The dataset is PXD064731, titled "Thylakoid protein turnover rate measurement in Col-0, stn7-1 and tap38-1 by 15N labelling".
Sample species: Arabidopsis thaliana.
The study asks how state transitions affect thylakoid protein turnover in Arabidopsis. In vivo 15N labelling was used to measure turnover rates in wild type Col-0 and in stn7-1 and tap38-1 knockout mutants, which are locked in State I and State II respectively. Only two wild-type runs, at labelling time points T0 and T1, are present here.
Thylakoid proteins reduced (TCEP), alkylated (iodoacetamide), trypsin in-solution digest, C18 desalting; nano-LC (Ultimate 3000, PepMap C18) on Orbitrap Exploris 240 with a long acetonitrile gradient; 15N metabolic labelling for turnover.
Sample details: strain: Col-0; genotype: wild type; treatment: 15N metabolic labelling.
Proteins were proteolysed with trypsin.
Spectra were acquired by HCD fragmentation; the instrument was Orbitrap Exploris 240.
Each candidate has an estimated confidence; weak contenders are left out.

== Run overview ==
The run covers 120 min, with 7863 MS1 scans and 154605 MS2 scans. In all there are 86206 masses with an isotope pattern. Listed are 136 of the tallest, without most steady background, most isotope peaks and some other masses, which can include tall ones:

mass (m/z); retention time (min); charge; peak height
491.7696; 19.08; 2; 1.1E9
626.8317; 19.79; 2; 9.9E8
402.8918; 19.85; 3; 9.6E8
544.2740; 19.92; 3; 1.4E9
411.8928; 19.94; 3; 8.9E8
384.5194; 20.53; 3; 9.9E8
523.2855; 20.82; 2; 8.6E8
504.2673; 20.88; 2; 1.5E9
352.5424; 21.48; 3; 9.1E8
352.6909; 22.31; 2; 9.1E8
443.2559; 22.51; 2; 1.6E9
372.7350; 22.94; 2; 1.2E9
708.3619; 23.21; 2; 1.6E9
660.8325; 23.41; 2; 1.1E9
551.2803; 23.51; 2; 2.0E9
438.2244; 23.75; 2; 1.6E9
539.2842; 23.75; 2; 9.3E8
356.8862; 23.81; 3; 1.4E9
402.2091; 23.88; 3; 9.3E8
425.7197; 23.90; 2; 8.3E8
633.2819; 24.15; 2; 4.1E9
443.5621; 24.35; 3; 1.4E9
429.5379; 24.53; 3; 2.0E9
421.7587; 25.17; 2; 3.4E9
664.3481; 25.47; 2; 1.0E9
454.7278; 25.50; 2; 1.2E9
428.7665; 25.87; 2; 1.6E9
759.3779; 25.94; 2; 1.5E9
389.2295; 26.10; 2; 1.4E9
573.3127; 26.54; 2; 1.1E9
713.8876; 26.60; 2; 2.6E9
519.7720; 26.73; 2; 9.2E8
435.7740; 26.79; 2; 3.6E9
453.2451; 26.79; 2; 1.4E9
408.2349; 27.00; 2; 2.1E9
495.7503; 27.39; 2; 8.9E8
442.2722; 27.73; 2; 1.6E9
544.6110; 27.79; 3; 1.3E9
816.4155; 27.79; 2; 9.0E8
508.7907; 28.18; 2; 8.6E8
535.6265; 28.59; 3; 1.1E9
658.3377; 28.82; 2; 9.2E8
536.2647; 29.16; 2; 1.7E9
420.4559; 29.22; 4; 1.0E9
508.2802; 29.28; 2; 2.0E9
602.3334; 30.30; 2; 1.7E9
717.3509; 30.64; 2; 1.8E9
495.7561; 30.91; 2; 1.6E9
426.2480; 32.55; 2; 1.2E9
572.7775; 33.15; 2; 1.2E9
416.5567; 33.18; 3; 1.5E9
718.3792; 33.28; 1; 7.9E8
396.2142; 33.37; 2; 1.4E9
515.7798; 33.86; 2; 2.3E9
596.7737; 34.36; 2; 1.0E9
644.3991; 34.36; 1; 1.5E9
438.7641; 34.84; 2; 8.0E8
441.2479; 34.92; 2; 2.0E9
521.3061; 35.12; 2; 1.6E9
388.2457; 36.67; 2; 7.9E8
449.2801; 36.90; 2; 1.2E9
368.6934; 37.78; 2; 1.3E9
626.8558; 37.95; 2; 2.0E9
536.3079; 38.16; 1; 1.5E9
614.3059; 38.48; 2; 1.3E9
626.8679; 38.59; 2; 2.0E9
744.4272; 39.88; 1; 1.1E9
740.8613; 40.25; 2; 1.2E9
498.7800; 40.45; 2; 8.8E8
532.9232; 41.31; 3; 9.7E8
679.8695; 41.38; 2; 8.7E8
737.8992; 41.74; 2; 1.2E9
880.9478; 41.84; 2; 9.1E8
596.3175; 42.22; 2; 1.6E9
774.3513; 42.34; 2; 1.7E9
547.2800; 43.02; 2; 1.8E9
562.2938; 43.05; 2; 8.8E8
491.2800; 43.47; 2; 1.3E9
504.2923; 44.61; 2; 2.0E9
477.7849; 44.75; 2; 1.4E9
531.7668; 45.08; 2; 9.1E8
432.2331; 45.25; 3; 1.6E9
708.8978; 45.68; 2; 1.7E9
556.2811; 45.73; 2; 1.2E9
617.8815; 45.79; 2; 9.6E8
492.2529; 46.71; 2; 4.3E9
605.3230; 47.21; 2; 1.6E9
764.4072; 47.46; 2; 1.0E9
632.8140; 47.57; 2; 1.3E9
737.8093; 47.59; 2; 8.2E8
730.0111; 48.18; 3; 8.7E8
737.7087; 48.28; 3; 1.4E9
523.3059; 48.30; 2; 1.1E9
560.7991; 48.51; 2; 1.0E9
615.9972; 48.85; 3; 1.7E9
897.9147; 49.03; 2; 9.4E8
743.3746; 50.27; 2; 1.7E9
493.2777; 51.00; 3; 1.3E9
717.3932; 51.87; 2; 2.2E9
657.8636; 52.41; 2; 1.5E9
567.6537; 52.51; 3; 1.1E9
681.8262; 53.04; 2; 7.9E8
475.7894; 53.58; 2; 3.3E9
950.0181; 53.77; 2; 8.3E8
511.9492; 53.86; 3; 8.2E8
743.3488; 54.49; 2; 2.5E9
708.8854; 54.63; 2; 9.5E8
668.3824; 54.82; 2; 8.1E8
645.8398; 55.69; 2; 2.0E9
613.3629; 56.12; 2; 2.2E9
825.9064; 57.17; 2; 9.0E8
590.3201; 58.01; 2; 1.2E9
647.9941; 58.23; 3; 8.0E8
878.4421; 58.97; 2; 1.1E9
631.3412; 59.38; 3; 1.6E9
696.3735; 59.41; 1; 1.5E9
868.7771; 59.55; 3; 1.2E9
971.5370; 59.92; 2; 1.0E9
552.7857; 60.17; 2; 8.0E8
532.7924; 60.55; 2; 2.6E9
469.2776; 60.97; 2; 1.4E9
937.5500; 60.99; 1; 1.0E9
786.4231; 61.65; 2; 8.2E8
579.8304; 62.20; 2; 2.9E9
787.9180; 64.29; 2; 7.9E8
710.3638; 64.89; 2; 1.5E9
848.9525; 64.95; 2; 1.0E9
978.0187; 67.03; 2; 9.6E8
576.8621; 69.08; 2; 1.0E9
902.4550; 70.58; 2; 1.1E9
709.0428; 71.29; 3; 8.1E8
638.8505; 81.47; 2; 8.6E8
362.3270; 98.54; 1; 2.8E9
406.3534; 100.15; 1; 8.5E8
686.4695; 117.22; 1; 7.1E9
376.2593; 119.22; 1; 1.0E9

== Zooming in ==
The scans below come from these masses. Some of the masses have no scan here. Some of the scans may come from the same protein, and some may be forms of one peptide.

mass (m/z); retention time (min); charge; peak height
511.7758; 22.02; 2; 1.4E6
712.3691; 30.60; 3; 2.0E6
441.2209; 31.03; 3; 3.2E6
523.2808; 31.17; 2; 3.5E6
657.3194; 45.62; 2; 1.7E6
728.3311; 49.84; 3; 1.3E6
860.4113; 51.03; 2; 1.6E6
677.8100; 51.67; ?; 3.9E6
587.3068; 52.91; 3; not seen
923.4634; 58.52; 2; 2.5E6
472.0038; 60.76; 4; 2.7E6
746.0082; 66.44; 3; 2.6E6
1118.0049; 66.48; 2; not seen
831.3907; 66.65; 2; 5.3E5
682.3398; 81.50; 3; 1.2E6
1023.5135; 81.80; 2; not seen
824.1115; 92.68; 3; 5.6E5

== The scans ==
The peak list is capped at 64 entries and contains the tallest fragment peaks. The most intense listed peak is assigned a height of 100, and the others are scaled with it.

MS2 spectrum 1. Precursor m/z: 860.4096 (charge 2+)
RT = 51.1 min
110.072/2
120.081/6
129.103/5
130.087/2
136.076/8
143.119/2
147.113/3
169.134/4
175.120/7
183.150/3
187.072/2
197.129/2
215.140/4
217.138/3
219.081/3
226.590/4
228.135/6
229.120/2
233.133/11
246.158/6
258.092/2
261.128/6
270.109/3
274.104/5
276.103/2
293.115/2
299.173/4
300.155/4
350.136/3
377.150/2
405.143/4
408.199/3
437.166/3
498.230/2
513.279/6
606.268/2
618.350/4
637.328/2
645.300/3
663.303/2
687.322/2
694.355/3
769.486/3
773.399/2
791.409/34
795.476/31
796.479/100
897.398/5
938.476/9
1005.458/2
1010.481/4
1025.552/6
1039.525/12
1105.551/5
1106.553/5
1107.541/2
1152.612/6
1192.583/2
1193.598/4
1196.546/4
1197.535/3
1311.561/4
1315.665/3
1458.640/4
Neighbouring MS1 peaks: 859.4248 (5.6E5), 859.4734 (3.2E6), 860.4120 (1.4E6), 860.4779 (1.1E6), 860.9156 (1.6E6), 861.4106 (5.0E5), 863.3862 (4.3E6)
First choice: MSGEYLTFPGGGTQFK
Match confidence: near certain, 99%
From: Probable methyltransferase PMT24 (At1g29470, Q6NPR7)
Explained peaks: imm(F) (120.081); y(1)-H2O (129.103); y(1)-NH3 (130.087); imm(Y) (136.076); y(1) (147.113); b(2) (219.081); b(3)-H2O (258.092); internal SGE (274.104); b(3) (276.103); internal GEY (350.136); a(4) (377.150); b(4) (405.143); internal SGEY (437.166); internal PGGGTQ (498.230); y(6) (637.328); y(7) (694.355); y(8)-H2O (773.399); y(8) (791.409); y(9) (938.476); y(10) (1039.525); y(11) (1152.612); b(12) (1197.535); y(12) (1315.665)

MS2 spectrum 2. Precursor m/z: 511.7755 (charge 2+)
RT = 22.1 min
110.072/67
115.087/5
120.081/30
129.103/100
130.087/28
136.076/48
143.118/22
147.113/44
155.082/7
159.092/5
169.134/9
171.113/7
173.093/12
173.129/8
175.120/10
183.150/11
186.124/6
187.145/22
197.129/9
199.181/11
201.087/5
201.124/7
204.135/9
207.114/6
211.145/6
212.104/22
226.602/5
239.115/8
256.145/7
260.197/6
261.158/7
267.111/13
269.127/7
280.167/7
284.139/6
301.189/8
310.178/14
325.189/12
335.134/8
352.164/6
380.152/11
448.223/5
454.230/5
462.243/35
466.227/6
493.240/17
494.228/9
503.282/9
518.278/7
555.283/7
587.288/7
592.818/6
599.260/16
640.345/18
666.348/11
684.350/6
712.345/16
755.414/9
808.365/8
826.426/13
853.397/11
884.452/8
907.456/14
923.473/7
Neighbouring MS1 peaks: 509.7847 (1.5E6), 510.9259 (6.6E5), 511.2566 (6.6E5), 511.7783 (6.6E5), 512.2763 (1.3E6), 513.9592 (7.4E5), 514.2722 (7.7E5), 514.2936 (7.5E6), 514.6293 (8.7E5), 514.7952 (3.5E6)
First choice: VPWHIEGGK
Match confidence: near certain, 99%
From: Probable methyltransferase PMT24 (At1g29470, Q6NPR7) (or a close relative)
Explained peaks: imm(H) (110.072); y(1)-H2O (129.103); y(1)-NH3 (130.087); y(1) (147.113); imm(W) (159.092); a(2) (169.134); y(2)-H2O (186.124); b(2) (197.129); y(2) (204.135); y(3) (261.158); y(8)++ (462.243); y(5) (503.282); y(6) (640.345); y(7) (826.426); y(8) (923.473)

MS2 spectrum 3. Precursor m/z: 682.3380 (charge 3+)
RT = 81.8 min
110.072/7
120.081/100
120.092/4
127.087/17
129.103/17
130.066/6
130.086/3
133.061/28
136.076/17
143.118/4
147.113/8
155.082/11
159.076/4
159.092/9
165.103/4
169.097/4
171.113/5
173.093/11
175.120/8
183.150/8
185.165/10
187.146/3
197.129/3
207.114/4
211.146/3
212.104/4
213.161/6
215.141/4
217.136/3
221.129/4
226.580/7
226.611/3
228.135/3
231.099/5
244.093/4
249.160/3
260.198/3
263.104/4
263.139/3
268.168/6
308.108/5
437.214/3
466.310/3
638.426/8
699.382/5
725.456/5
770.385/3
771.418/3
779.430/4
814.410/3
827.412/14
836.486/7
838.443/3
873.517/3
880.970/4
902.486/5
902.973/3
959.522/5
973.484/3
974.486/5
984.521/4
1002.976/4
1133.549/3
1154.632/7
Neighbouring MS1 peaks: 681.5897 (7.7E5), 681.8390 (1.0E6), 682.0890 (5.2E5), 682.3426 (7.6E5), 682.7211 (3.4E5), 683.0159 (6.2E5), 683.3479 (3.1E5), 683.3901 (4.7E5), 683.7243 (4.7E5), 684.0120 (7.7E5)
First choice: VILDVGC(+57.02)GVASFGGYLFDR
Match confidence: very likely, 90%
From: Probable methyltransferase PMT24 (At1g29470, Q6NPR7)
Explained peaks: imm(F) (120.081); imm(Y) (136.076); y(1) (175.120); a(2) (185.165); b(2) (213.161); internal GVA (228.135); y(3) (437.214); y(6) (770.385); b(8) (814.410); y(7) (827.412); y(18)++ (973.484); y(8) (974.486); b(10) (984.521)

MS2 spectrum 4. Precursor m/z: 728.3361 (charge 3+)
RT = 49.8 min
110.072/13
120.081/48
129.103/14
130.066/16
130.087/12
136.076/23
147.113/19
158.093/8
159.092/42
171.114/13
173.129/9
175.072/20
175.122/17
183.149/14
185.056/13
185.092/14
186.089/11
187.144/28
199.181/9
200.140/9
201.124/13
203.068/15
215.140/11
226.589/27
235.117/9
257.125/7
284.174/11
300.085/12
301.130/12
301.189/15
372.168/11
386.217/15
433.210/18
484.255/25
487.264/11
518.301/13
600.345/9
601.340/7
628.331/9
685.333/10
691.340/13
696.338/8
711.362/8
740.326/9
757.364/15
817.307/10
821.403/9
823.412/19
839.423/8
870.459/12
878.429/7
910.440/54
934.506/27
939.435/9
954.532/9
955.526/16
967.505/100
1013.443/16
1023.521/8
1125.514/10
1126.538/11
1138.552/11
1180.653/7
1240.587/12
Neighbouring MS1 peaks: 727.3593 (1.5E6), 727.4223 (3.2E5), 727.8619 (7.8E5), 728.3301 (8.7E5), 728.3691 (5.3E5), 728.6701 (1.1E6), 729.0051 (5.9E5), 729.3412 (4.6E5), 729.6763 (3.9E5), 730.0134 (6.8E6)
First choice: DSDDQNAAWNVPLEAC(+57.02)IHK
Match confidence: very likely, 90%
From: Probable methyltransferase PMT24 (At1g29470, Q6NPR7)
Explained peaks: imm(H) (110.072); y(1)-H2O (129.103); y(1)-NH3 (130.087); y(1) (147.113); imm(W) (159.092); a(2) (175.072); b(2)-H2O (185.056); b(2) (203.068); internal NAA (257.125); y(2) (284.174); b(3)-H2O (300.085); internal AWN (372.168); y(8)++ (484.255); y(5) (628.331); y(6)-NH3 (740.326); y(6) (757.364); b(8) (817.307); y(7) (870.459); y(8) (967.505)

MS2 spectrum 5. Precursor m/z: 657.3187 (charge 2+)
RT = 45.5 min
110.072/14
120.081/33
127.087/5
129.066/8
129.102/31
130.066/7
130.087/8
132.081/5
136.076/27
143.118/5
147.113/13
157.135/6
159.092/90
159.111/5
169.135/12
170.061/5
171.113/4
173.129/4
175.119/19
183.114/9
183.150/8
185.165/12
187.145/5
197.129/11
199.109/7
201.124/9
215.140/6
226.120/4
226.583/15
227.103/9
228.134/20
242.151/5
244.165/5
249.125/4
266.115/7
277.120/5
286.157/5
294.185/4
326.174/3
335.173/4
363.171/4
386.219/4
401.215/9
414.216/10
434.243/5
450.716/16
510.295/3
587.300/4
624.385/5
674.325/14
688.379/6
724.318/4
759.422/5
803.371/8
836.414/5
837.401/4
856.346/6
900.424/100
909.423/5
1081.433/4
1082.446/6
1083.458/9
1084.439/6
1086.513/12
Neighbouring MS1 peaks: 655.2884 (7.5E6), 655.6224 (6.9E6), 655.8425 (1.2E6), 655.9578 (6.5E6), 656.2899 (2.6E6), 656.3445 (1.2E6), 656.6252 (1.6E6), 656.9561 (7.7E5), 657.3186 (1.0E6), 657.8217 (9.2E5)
First choice: GAVWPESWPER
Match confidence: near certain, 99%
From: Probable methyltransferase PMT24 (At1g29470, Q6NPR7)
Explained peaks: b(2) (129.066); internal AV-CO (143.118); imm(W) (159.092); internal AV (171.113); y(1) (175.119); internal PE-CO (199.109); internal PE (227.103); b(3) (228.134); internal VW (286.157); a(4) (386.219); y(3) (401.215); b(4) (414.216); y(7)++ (450.716); y(4) (587.300); y(5) (674.325); y(6) (803.371); y(7) (900.424); y(8) (1086.513)

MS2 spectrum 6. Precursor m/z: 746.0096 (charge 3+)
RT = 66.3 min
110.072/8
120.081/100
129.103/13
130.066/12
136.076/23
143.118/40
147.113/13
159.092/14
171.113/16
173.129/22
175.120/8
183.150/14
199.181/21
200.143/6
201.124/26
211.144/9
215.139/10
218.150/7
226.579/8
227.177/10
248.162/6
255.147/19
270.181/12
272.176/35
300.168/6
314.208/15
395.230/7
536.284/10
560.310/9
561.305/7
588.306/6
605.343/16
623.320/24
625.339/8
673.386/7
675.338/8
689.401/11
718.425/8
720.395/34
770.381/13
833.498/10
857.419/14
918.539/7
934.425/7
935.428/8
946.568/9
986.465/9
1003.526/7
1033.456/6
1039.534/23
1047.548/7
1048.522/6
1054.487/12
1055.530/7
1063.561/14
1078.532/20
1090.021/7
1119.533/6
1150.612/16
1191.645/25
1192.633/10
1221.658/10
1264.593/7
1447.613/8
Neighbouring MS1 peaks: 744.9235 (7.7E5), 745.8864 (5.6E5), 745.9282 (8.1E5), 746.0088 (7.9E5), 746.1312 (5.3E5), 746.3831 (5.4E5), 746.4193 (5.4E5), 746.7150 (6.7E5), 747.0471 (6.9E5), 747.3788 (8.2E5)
First choice: GLFGIYHDWC(+57.02)ESFSTYPR isolated at M+1
Match confidence: near certain, 99%
From: Probable methyltransferase PMT24 (At1g29470, Q6NPR7) (or a close relative)
Explained peaks: imm(H) (110.072); imm(F) (120.081); imm(Y) (136.076); a(2) (143.118); imm(W) (159.092); b(2) (171.113); y(1) (175.120); y(2)-NH3 (255.147); y(2) (272.176); b(3)-H2O (300.168); y(4) (536.284); y(5) (623.320); y(6) (770.381); y(7) (857.419); y(8) (986.465); y(11) (1447.613)

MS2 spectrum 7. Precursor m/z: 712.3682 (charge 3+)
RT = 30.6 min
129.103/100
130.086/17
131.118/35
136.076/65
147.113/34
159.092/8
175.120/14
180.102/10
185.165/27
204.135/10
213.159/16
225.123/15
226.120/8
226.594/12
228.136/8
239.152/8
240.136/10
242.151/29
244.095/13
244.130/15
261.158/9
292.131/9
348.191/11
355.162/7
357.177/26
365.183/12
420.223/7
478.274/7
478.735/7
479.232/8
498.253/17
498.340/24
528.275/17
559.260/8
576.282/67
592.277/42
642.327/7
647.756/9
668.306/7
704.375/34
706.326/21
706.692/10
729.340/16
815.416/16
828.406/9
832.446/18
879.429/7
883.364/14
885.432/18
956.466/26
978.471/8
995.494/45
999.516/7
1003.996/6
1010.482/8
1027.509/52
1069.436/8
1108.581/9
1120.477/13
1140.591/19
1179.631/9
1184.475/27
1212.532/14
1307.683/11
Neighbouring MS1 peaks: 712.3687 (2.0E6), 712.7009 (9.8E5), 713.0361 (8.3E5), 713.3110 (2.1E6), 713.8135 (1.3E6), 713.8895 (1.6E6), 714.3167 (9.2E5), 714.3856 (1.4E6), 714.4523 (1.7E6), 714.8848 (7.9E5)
First choice: KDELNEVGAAIYQKPMSNK
Match confidence: near certain, 99%
From: Probable methyltransferase PMT24 (At1g29470, Q6NPR7)
Explained peaks: y(1)-H2O (129.103); y(1)-NH3 (130.086); imm(Y) (136.076); y(1) (147.113); b(2)-H2O (226.120); internal LN (228.136); internal NE (244.095); b(2) (244.130); y(2) (261.158); internal YQ (292.131); y(3) (348.191); b(3)-H2O (355.162); internal ELN (357.177); internal YQK (420.223); b(9)++ (478.735); y(4) (479.232); y(8)++ (498.253); y(5)-NH3 (559.260); y(5) (576.282); y(6) (704.375); p-NH3+++ (706.692); b(6) (729.340); y(7)-NH3 (815.416); b(7) (828.406); y(7) (832.446); b(8) (885.432); b(9) (956.466); y(8)-NH3 (978.471); y(8) (995.494); a(10) (999.516); y(18)++ (1003.996); b(10)-NH3 (1010.482); b(10) (1027.509); y(9) (1108.581); b(11) (1140.591); y(10) (1179.631); y(12) (1307.683)

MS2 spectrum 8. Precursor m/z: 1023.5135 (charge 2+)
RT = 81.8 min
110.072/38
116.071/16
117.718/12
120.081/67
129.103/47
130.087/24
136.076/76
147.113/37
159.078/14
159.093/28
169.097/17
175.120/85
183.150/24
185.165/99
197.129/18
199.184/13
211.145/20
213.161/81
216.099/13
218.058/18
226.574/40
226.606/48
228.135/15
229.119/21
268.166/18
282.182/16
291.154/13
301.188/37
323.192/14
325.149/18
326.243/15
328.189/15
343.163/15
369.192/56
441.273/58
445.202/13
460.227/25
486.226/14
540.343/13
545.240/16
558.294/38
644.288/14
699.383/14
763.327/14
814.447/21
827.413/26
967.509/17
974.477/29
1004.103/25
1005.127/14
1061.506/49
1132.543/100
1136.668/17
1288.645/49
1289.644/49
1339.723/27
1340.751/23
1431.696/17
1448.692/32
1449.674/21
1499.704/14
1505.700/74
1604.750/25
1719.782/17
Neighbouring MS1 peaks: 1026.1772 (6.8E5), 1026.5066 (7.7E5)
First choice: VILDVGC(+57.02)GVASFGGYLFDR isolated at M+1
Match confidence: near certain, 99%
From: Probable methyltransferase PMT24 (At1g29470, Q6NPR7)
Explained peaks: imm(F) (120.081); imm(Y) (136.076); internal AS (159.078); y(1) (175.120); a(2) (185.165); b(2) (213.161); internal GC(+57.02) (218.058); internal GVA (228.135); internal LD (229.119); b(3) (326.243); internal LDV (328.189); b(4) (441.273); b(5) (540.343); y(7) (827.413); y(8) (974.477); y(9) (1061.506); y(10) (1132.543); y(12) (1288.645); y(12) isotope (1289.644); y(14) (1505.700); y(15) (1604.750); y(16) (1719.782)

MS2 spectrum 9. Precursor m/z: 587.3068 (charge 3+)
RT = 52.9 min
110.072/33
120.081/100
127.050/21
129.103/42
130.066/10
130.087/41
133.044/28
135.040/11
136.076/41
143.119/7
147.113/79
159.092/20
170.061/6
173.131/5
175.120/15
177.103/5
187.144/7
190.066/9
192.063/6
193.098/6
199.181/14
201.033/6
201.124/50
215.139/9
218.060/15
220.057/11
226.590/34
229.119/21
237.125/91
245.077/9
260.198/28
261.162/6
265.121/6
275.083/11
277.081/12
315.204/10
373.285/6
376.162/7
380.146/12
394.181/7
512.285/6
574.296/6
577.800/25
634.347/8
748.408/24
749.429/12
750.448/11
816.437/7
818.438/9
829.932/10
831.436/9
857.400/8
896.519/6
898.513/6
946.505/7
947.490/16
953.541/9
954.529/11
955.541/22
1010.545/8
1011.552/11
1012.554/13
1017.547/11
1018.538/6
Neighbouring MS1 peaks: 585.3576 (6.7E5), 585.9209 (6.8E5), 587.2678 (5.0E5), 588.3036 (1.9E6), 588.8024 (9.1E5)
First choice: TYDLLHADHLFSSLK
Match confidence: near certain, 99%
From: Probable methyltransferase PMT24 (At1g29470, Q6NPR7)
Explained peaks: imm(H) (110.072); imm(F) (120.081); y(1)-H2O (129.103); y(1)-NH3 (130.087); imm(Y) (136.076); y(1) (147.113); internal SL-CO (173.131); internal SL (201.124); internal DL (229.119); a(2) (237.125); y(2) (260.198); internal LF (261.162); b(2) (265.121); b(3) (380.146); y(10)++ (577.800); y(11)++ (634.347); y(13)++ (748.408); y(14)++ (829.932); y(8) (946.505); y(9) (1017.547)

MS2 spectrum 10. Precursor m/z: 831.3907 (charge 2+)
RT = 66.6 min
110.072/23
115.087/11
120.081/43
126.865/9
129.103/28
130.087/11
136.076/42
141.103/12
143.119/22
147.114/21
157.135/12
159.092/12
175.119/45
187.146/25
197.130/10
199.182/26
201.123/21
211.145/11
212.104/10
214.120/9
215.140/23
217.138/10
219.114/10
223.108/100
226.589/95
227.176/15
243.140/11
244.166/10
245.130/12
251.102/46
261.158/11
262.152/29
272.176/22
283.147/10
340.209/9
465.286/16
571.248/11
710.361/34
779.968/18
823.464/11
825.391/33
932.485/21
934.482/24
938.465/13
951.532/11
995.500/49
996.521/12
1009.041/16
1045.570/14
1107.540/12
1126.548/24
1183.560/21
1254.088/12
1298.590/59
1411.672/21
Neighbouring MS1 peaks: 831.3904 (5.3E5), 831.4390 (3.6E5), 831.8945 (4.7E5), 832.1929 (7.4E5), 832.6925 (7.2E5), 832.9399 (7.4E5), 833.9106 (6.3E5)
First choice: SYLN(+0.98)GMGIDWSYVR
Match confidence: very likely, 90%
From: Probable methyltransferase PMT24 (At1g29470, Q6NPR7)
Explained peaks: imm(Y) (136.076); imm(W) (159.092); y(1) (175.119); a(2) (223.108); b(2) (251.102); y(5) (710.361); y(6) (825.391); y(7) (938.465); y(8) (995.500); y(9) (1126.548); y(10) (1183.560); y(11) (1298.590); y(12) (1411.672)

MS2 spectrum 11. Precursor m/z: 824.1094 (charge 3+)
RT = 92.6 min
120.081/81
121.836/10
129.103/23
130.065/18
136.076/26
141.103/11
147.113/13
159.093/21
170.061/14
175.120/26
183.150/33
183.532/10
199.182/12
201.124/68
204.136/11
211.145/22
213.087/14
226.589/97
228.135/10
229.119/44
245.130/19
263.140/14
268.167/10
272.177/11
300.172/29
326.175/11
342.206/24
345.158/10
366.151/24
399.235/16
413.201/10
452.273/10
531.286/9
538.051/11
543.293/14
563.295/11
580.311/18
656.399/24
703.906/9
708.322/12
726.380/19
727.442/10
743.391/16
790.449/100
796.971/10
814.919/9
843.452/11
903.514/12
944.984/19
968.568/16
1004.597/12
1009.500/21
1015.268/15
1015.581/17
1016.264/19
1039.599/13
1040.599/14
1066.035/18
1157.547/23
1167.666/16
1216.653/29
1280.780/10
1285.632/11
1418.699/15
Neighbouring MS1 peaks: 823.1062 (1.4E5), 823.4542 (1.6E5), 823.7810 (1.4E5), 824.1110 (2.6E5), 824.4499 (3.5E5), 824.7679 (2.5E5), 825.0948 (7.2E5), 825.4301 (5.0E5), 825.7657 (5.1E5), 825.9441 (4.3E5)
First choice: LWVMNVVPIDSPDTLPIIYER
Match confidence: near certain, 99%
From: Probable methyltransferase PMT24 (At1g29470, Q6NPR7)
Explained peaks: imm(Y) (136.076); imm(W) (159.093); y(1) (175.120); a(2) (272.177); b(2) (300.172); internal VMN (345.158); b(3) (399.235); internal PIDS (413.201); y(7)++ (452.273); y(4) (580.311); b(6) (743.391); y(6) (790.449); y(14)++ (814.919); y(7) (903.514); y(8) (1004.597); y(10) (1216.653); y(12) (1418.699)

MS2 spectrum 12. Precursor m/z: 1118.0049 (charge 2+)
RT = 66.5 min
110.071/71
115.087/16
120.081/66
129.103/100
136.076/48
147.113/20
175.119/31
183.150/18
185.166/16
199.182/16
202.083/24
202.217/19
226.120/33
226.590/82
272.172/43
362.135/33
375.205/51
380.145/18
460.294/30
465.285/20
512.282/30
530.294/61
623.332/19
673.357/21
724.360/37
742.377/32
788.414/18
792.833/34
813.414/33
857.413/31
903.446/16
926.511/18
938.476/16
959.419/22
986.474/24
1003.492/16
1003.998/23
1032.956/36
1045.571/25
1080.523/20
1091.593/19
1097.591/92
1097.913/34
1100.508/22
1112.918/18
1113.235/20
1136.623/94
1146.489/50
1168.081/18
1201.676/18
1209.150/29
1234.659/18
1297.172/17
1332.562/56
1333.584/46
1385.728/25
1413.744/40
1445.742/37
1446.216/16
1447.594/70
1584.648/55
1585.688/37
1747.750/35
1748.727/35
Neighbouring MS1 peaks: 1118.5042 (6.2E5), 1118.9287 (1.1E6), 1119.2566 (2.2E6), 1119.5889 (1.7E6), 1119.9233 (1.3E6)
First choice: GLFGIYHDWC(+57.02)ESFSTYPR
Match confidence: near certain, 99%
From: Probable methyltransferase PMT24 (At1g29470, Q6NPR7) (or a close relative)
Explained peaks: imm(H) (110.071); imm(F) (120.081); imm(Y) (136.076); y(1) (175.119); y(2) (272.172); b(4) (375.205); b(7) (788.414); y(12)++ (792.833); y(7) (857.413); b(8) (903.446); y(15)++ (959.419); y(8) (986.474); y(16)++ (1032.956); y(9) (1146.489); y(10) (1332.562); y(11) (1447.594); y(12) (1584.648); y(13) (1747.750)

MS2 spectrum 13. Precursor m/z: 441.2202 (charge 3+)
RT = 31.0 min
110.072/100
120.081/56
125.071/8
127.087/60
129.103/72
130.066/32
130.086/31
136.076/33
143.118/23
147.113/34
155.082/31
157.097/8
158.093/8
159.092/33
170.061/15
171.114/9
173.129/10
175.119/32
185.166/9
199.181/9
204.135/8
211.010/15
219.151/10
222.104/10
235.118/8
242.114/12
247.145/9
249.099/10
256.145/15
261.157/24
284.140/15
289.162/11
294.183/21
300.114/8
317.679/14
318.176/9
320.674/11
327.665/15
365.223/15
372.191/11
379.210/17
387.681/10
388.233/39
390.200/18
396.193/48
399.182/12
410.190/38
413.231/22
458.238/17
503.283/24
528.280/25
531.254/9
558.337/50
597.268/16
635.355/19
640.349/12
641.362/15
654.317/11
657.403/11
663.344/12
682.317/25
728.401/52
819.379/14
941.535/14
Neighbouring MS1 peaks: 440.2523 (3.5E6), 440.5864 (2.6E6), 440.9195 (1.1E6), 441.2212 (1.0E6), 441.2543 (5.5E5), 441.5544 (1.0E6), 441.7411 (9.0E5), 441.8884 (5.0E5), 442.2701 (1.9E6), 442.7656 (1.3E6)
Relative to scan 2, this peptide measures about 299.10 Da heavier. Recurring here: that scan's y(1), y(2), y(3), y(5) and y(6).
First choice: C(+39.99)RVPWHIEGGK
Match confidence: likely, 75%
Other possibilities: another sequence or form (long shot, 25%)
From: Probable methyltransferase PMT24 (At1g29470, Q6NPR7) (or a close relative), if the peptide is right
Explained peaks: imm(H) (110.072); y(1)-H2O (129.103); y(1)-NH3 (130.086); y(1) (147.113); imm(W) (159.092); y(2) (204.135); y(3) (261.157); b(2) (300.114); y(6)++ (320.674); y(4)-H2O (372.191); y(4) (390.200); b(3) (399.182); b(6)++ (410.190); y(5) (503.283); b(8)++ (531.254); y(6) (640.349); a(5) (654.317); b(5) (682.317); b(6) (819.379)

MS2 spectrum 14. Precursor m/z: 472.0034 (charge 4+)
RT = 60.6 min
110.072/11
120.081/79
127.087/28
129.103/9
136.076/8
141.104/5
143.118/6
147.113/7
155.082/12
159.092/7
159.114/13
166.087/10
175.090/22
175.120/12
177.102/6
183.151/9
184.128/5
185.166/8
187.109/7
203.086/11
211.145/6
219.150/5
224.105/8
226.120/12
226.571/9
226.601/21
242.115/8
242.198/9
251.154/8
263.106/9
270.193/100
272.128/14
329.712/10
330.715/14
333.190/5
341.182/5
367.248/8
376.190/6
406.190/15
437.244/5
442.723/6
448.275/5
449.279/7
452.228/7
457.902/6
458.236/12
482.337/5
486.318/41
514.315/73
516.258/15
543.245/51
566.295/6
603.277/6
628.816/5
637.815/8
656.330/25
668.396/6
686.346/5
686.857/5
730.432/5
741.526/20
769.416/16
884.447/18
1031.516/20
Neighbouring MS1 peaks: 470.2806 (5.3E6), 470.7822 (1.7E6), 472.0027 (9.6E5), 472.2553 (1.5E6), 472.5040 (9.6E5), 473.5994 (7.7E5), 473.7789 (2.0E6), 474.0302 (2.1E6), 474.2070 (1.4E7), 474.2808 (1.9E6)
First choice: RLPFPGSVFDLIHC(+57.02)AR
Match confidence: near certain, 99%
From: Probable methyltransferase PMT24 (At1g29470, Q6NPR7) (or a close relative)
Explained peaks: imm(H) (110.072); imm(F) (120.081); b(2)-NH3++ (127.087); internal PG (155.082); internal SV-CO (159.114); y(1) (175.120); internal LP-CO (183.151); b(3)++ (184.128); internal SV (187.109); internal LP (211.145); internal PGS-H2O (224.105); internal PGS (242.115); a(2) (242.198); internal FD (263.106); b(2) (270.193); y(4)++ (272.128); internal PGSV (341.182); b(3) (367.248); internal FDL (376.190); y(3) (406.190); y(7)++ (442.723); y(12)+++ (457.902); a(4) (486.318); b(4) (514.315); y(8)++ (516.258); y(4) (543.245); internal PGSVFD (603.277); y(11)-H2O++ (628.816); y(11)++ (637.815); y(5) (656.330); b(6) (668.396); y(12)++ (686.346); y(6) (769.416); y(7) (884.447); y(8) (1031.516)

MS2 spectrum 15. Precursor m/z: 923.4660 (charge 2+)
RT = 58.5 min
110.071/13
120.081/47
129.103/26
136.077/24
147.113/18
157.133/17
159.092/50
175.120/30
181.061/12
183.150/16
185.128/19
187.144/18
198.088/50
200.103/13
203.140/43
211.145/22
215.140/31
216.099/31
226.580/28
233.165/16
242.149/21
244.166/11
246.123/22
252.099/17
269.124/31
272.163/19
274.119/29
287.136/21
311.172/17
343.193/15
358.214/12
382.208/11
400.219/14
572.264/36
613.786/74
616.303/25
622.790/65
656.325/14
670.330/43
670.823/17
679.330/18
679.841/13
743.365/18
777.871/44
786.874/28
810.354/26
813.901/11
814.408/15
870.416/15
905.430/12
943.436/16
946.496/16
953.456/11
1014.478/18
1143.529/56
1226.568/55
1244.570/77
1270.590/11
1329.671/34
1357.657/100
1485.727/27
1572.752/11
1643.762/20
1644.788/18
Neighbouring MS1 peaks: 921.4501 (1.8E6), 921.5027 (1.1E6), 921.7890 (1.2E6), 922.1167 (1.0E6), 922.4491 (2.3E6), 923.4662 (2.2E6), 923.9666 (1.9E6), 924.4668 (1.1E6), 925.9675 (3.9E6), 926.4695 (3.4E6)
First choice: SWWRPTEAETIQSAIA
Match confidence: near certain, 99%
From: Probable methyltransferase PMT24 (At1g29470, Q6NPR7)
Explained peaks: imm(W) (159.092); y(2)-H2O (185.128); internal TI-CO (187.144); internal QS-H2O (198.088); y(2) (203.140); internal TI (215.140); internal QS (216.099); internal IQ (242.149); a(2) (246.123); internal QSA-H2O (269.124); internal SAI (272.163); b(2) (274.119); internal QSA (287.136); y(4)-H2O (343.193); internal IQSA (400.219); b(9)++ (572.264); b(10)-H2O++ (613.786); b(4) (616.303); b(10)++ (622.790); b(11)-H2O++ (670.330); b(11)-NH3++ (670.823); b(11)++ (679.330); b(12)++ (743.365); b(13)-H2O++ (777.871); b(13)++ (786.874); b(6) (814.408); b(15)-NH3++ (870.416); b(7) (943.436); b(8) (1014.478); b(9) (1143.529); b(10)-H2O (1226.568); b(10) (1244.570); b(11) (1357.657); b(12) (1485.727); b(13) (1572.752); b(14) (1643.762)

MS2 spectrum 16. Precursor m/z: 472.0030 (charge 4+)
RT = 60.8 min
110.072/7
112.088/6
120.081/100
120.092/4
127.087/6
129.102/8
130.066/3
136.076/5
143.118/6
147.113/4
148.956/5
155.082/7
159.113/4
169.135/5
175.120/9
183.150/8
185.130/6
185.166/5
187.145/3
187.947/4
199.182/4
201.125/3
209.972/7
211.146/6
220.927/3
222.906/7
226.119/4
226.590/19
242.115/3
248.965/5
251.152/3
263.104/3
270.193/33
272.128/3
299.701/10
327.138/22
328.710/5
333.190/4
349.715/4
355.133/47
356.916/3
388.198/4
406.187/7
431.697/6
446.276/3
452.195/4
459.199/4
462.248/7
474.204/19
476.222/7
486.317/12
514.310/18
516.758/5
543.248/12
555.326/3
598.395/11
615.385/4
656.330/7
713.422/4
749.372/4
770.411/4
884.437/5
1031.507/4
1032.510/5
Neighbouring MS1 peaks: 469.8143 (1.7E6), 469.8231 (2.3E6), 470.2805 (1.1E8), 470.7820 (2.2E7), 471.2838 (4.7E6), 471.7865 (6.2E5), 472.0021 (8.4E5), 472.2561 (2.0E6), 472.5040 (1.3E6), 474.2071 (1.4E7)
The same precursor as scan 14 and at about the same time. Recurring here: that scan's b(4), y(1), y(3), y(4), y(4)++, y(5), y(7) and y(8).
First choice: RLPFPGSVFDLIHC(+57.02)AR
Match confidence: near certain, 99%
From: Probable methyltransferase PMT24 (At1g29470, Q6NPR7) (or a close relative)
Explained peaks: imm(H) (110.072); imm(R-NH3) (112.088); imm(F) (120.081); b(2)-NH3++ (127.087); y(1) (175.120); internal PGS (242.115); b(2) (270.193); y(4)++ (272.128); y(3) (406.187); a(4) (486.317); b(4) (514.310); y(4) (543.248); y(5) (656.330); y(7) (884.437); y(8) (1031.507)

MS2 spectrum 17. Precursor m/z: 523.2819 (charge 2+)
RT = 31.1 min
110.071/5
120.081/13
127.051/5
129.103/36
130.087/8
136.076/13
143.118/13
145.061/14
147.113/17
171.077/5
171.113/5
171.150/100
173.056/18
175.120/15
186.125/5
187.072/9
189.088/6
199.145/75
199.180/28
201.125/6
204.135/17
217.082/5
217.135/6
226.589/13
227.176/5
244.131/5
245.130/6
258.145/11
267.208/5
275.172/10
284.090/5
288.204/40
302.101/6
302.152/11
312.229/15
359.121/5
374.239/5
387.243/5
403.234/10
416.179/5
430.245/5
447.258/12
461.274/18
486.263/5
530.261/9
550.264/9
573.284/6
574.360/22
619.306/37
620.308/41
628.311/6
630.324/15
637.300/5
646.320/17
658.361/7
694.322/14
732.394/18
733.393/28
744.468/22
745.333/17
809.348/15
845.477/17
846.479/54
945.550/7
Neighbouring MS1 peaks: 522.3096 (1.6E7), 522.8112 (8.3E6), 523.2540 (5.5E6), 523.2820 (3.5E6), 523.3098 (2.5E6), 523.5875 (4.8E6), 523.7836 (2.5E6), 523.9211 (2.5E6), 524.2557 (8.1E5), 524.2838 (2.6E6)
First choice: DGEGLLSVQK
Match confidence: near certain, 99%
From: Probable methyltransferase PMT24 (At1g29470, Q6NPR7)
Explained peaks: y(1)-H2O (129.103); y(1)-NH3 (130.087); a(2) (145.061); y(1) (147.113); b(2) (173.056); y(2)-NH3 (258.145); y(2) (275.172); b(3)-H2O (284.090); b(3) (302.101); b(4) (359.121); y(3) (374.239); y(4) (461.274); y(5) (574.360); y(7) (744.468)

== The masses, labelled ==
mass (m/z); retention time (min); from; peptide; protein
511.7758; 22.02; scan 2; VPWHIEGGK; At1g29470 (or a close relative)
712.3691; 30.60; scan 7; KDELNEVGAAIYQKPMSNK; At1g29470
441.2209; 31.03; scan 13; C(+39.99)RVPWHIEGGK (uncertain); At1g29470 (or a close relative), if the peptide is right
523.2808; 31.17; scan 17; DGEGLLSVQK; At1g29470
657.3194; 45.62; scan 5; GAVWPESWPER; At1g29470
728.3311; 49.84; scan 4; DSDDQNAAWNVPLEAC(+57.02)IHK; At1g29470
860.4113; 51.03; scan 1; MSGEYLTFPGGGTQFK; At1g29470
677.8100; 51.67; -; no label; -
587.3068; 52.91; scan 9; TYDLLHADHLFSSLK; At1g29470
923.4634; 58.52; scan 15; SWWRPTEAETIQSAIA; At1g29470
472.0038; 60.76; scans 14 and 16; RLPFPGSVFDLIHC(+57.02)AR; At1g29470 (or a close relative)
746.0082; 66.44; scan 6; GLFGIYHDWC(+57.02)ESFSTYPR isolated at M+1; At1g29470 (or a close relative)
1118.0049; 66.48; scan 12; GLFGIYHDWC(+57.02)ESFSTYPR; At1g29470 (or a close relative)
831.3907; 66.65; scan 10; SYLN(+0.98)GMGIDWSYVR; At1g29470
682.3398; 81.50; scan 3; VILDVGC(+57.02)GVASFGGYLFDR; At1g29470
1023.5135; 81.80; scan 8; VILDVGC(+57.02)GVASFGGYLFDR isolated at M+1; At1g29470
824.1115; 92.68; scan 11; LWVMNVVPIDSPDTLPIIYER; At1g29470

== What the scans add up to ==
- Scans 1, 2, 3, 4, 5, 6, 7, 8, 9, 10, 11, 12, 14, 15, 16 and 17: 13 peptides of Probable methyltransferase PMT24 (At1g29470, Q6NPR7). These scans cover residues 327-342, 367-385, 421-436, 439-447, 499-517, 532-550, 559-569, 606-619, 640-693 and 745-770 of its 770 residues. 3 of the peptides could also come from a close relative. Scan 13 may belong here too.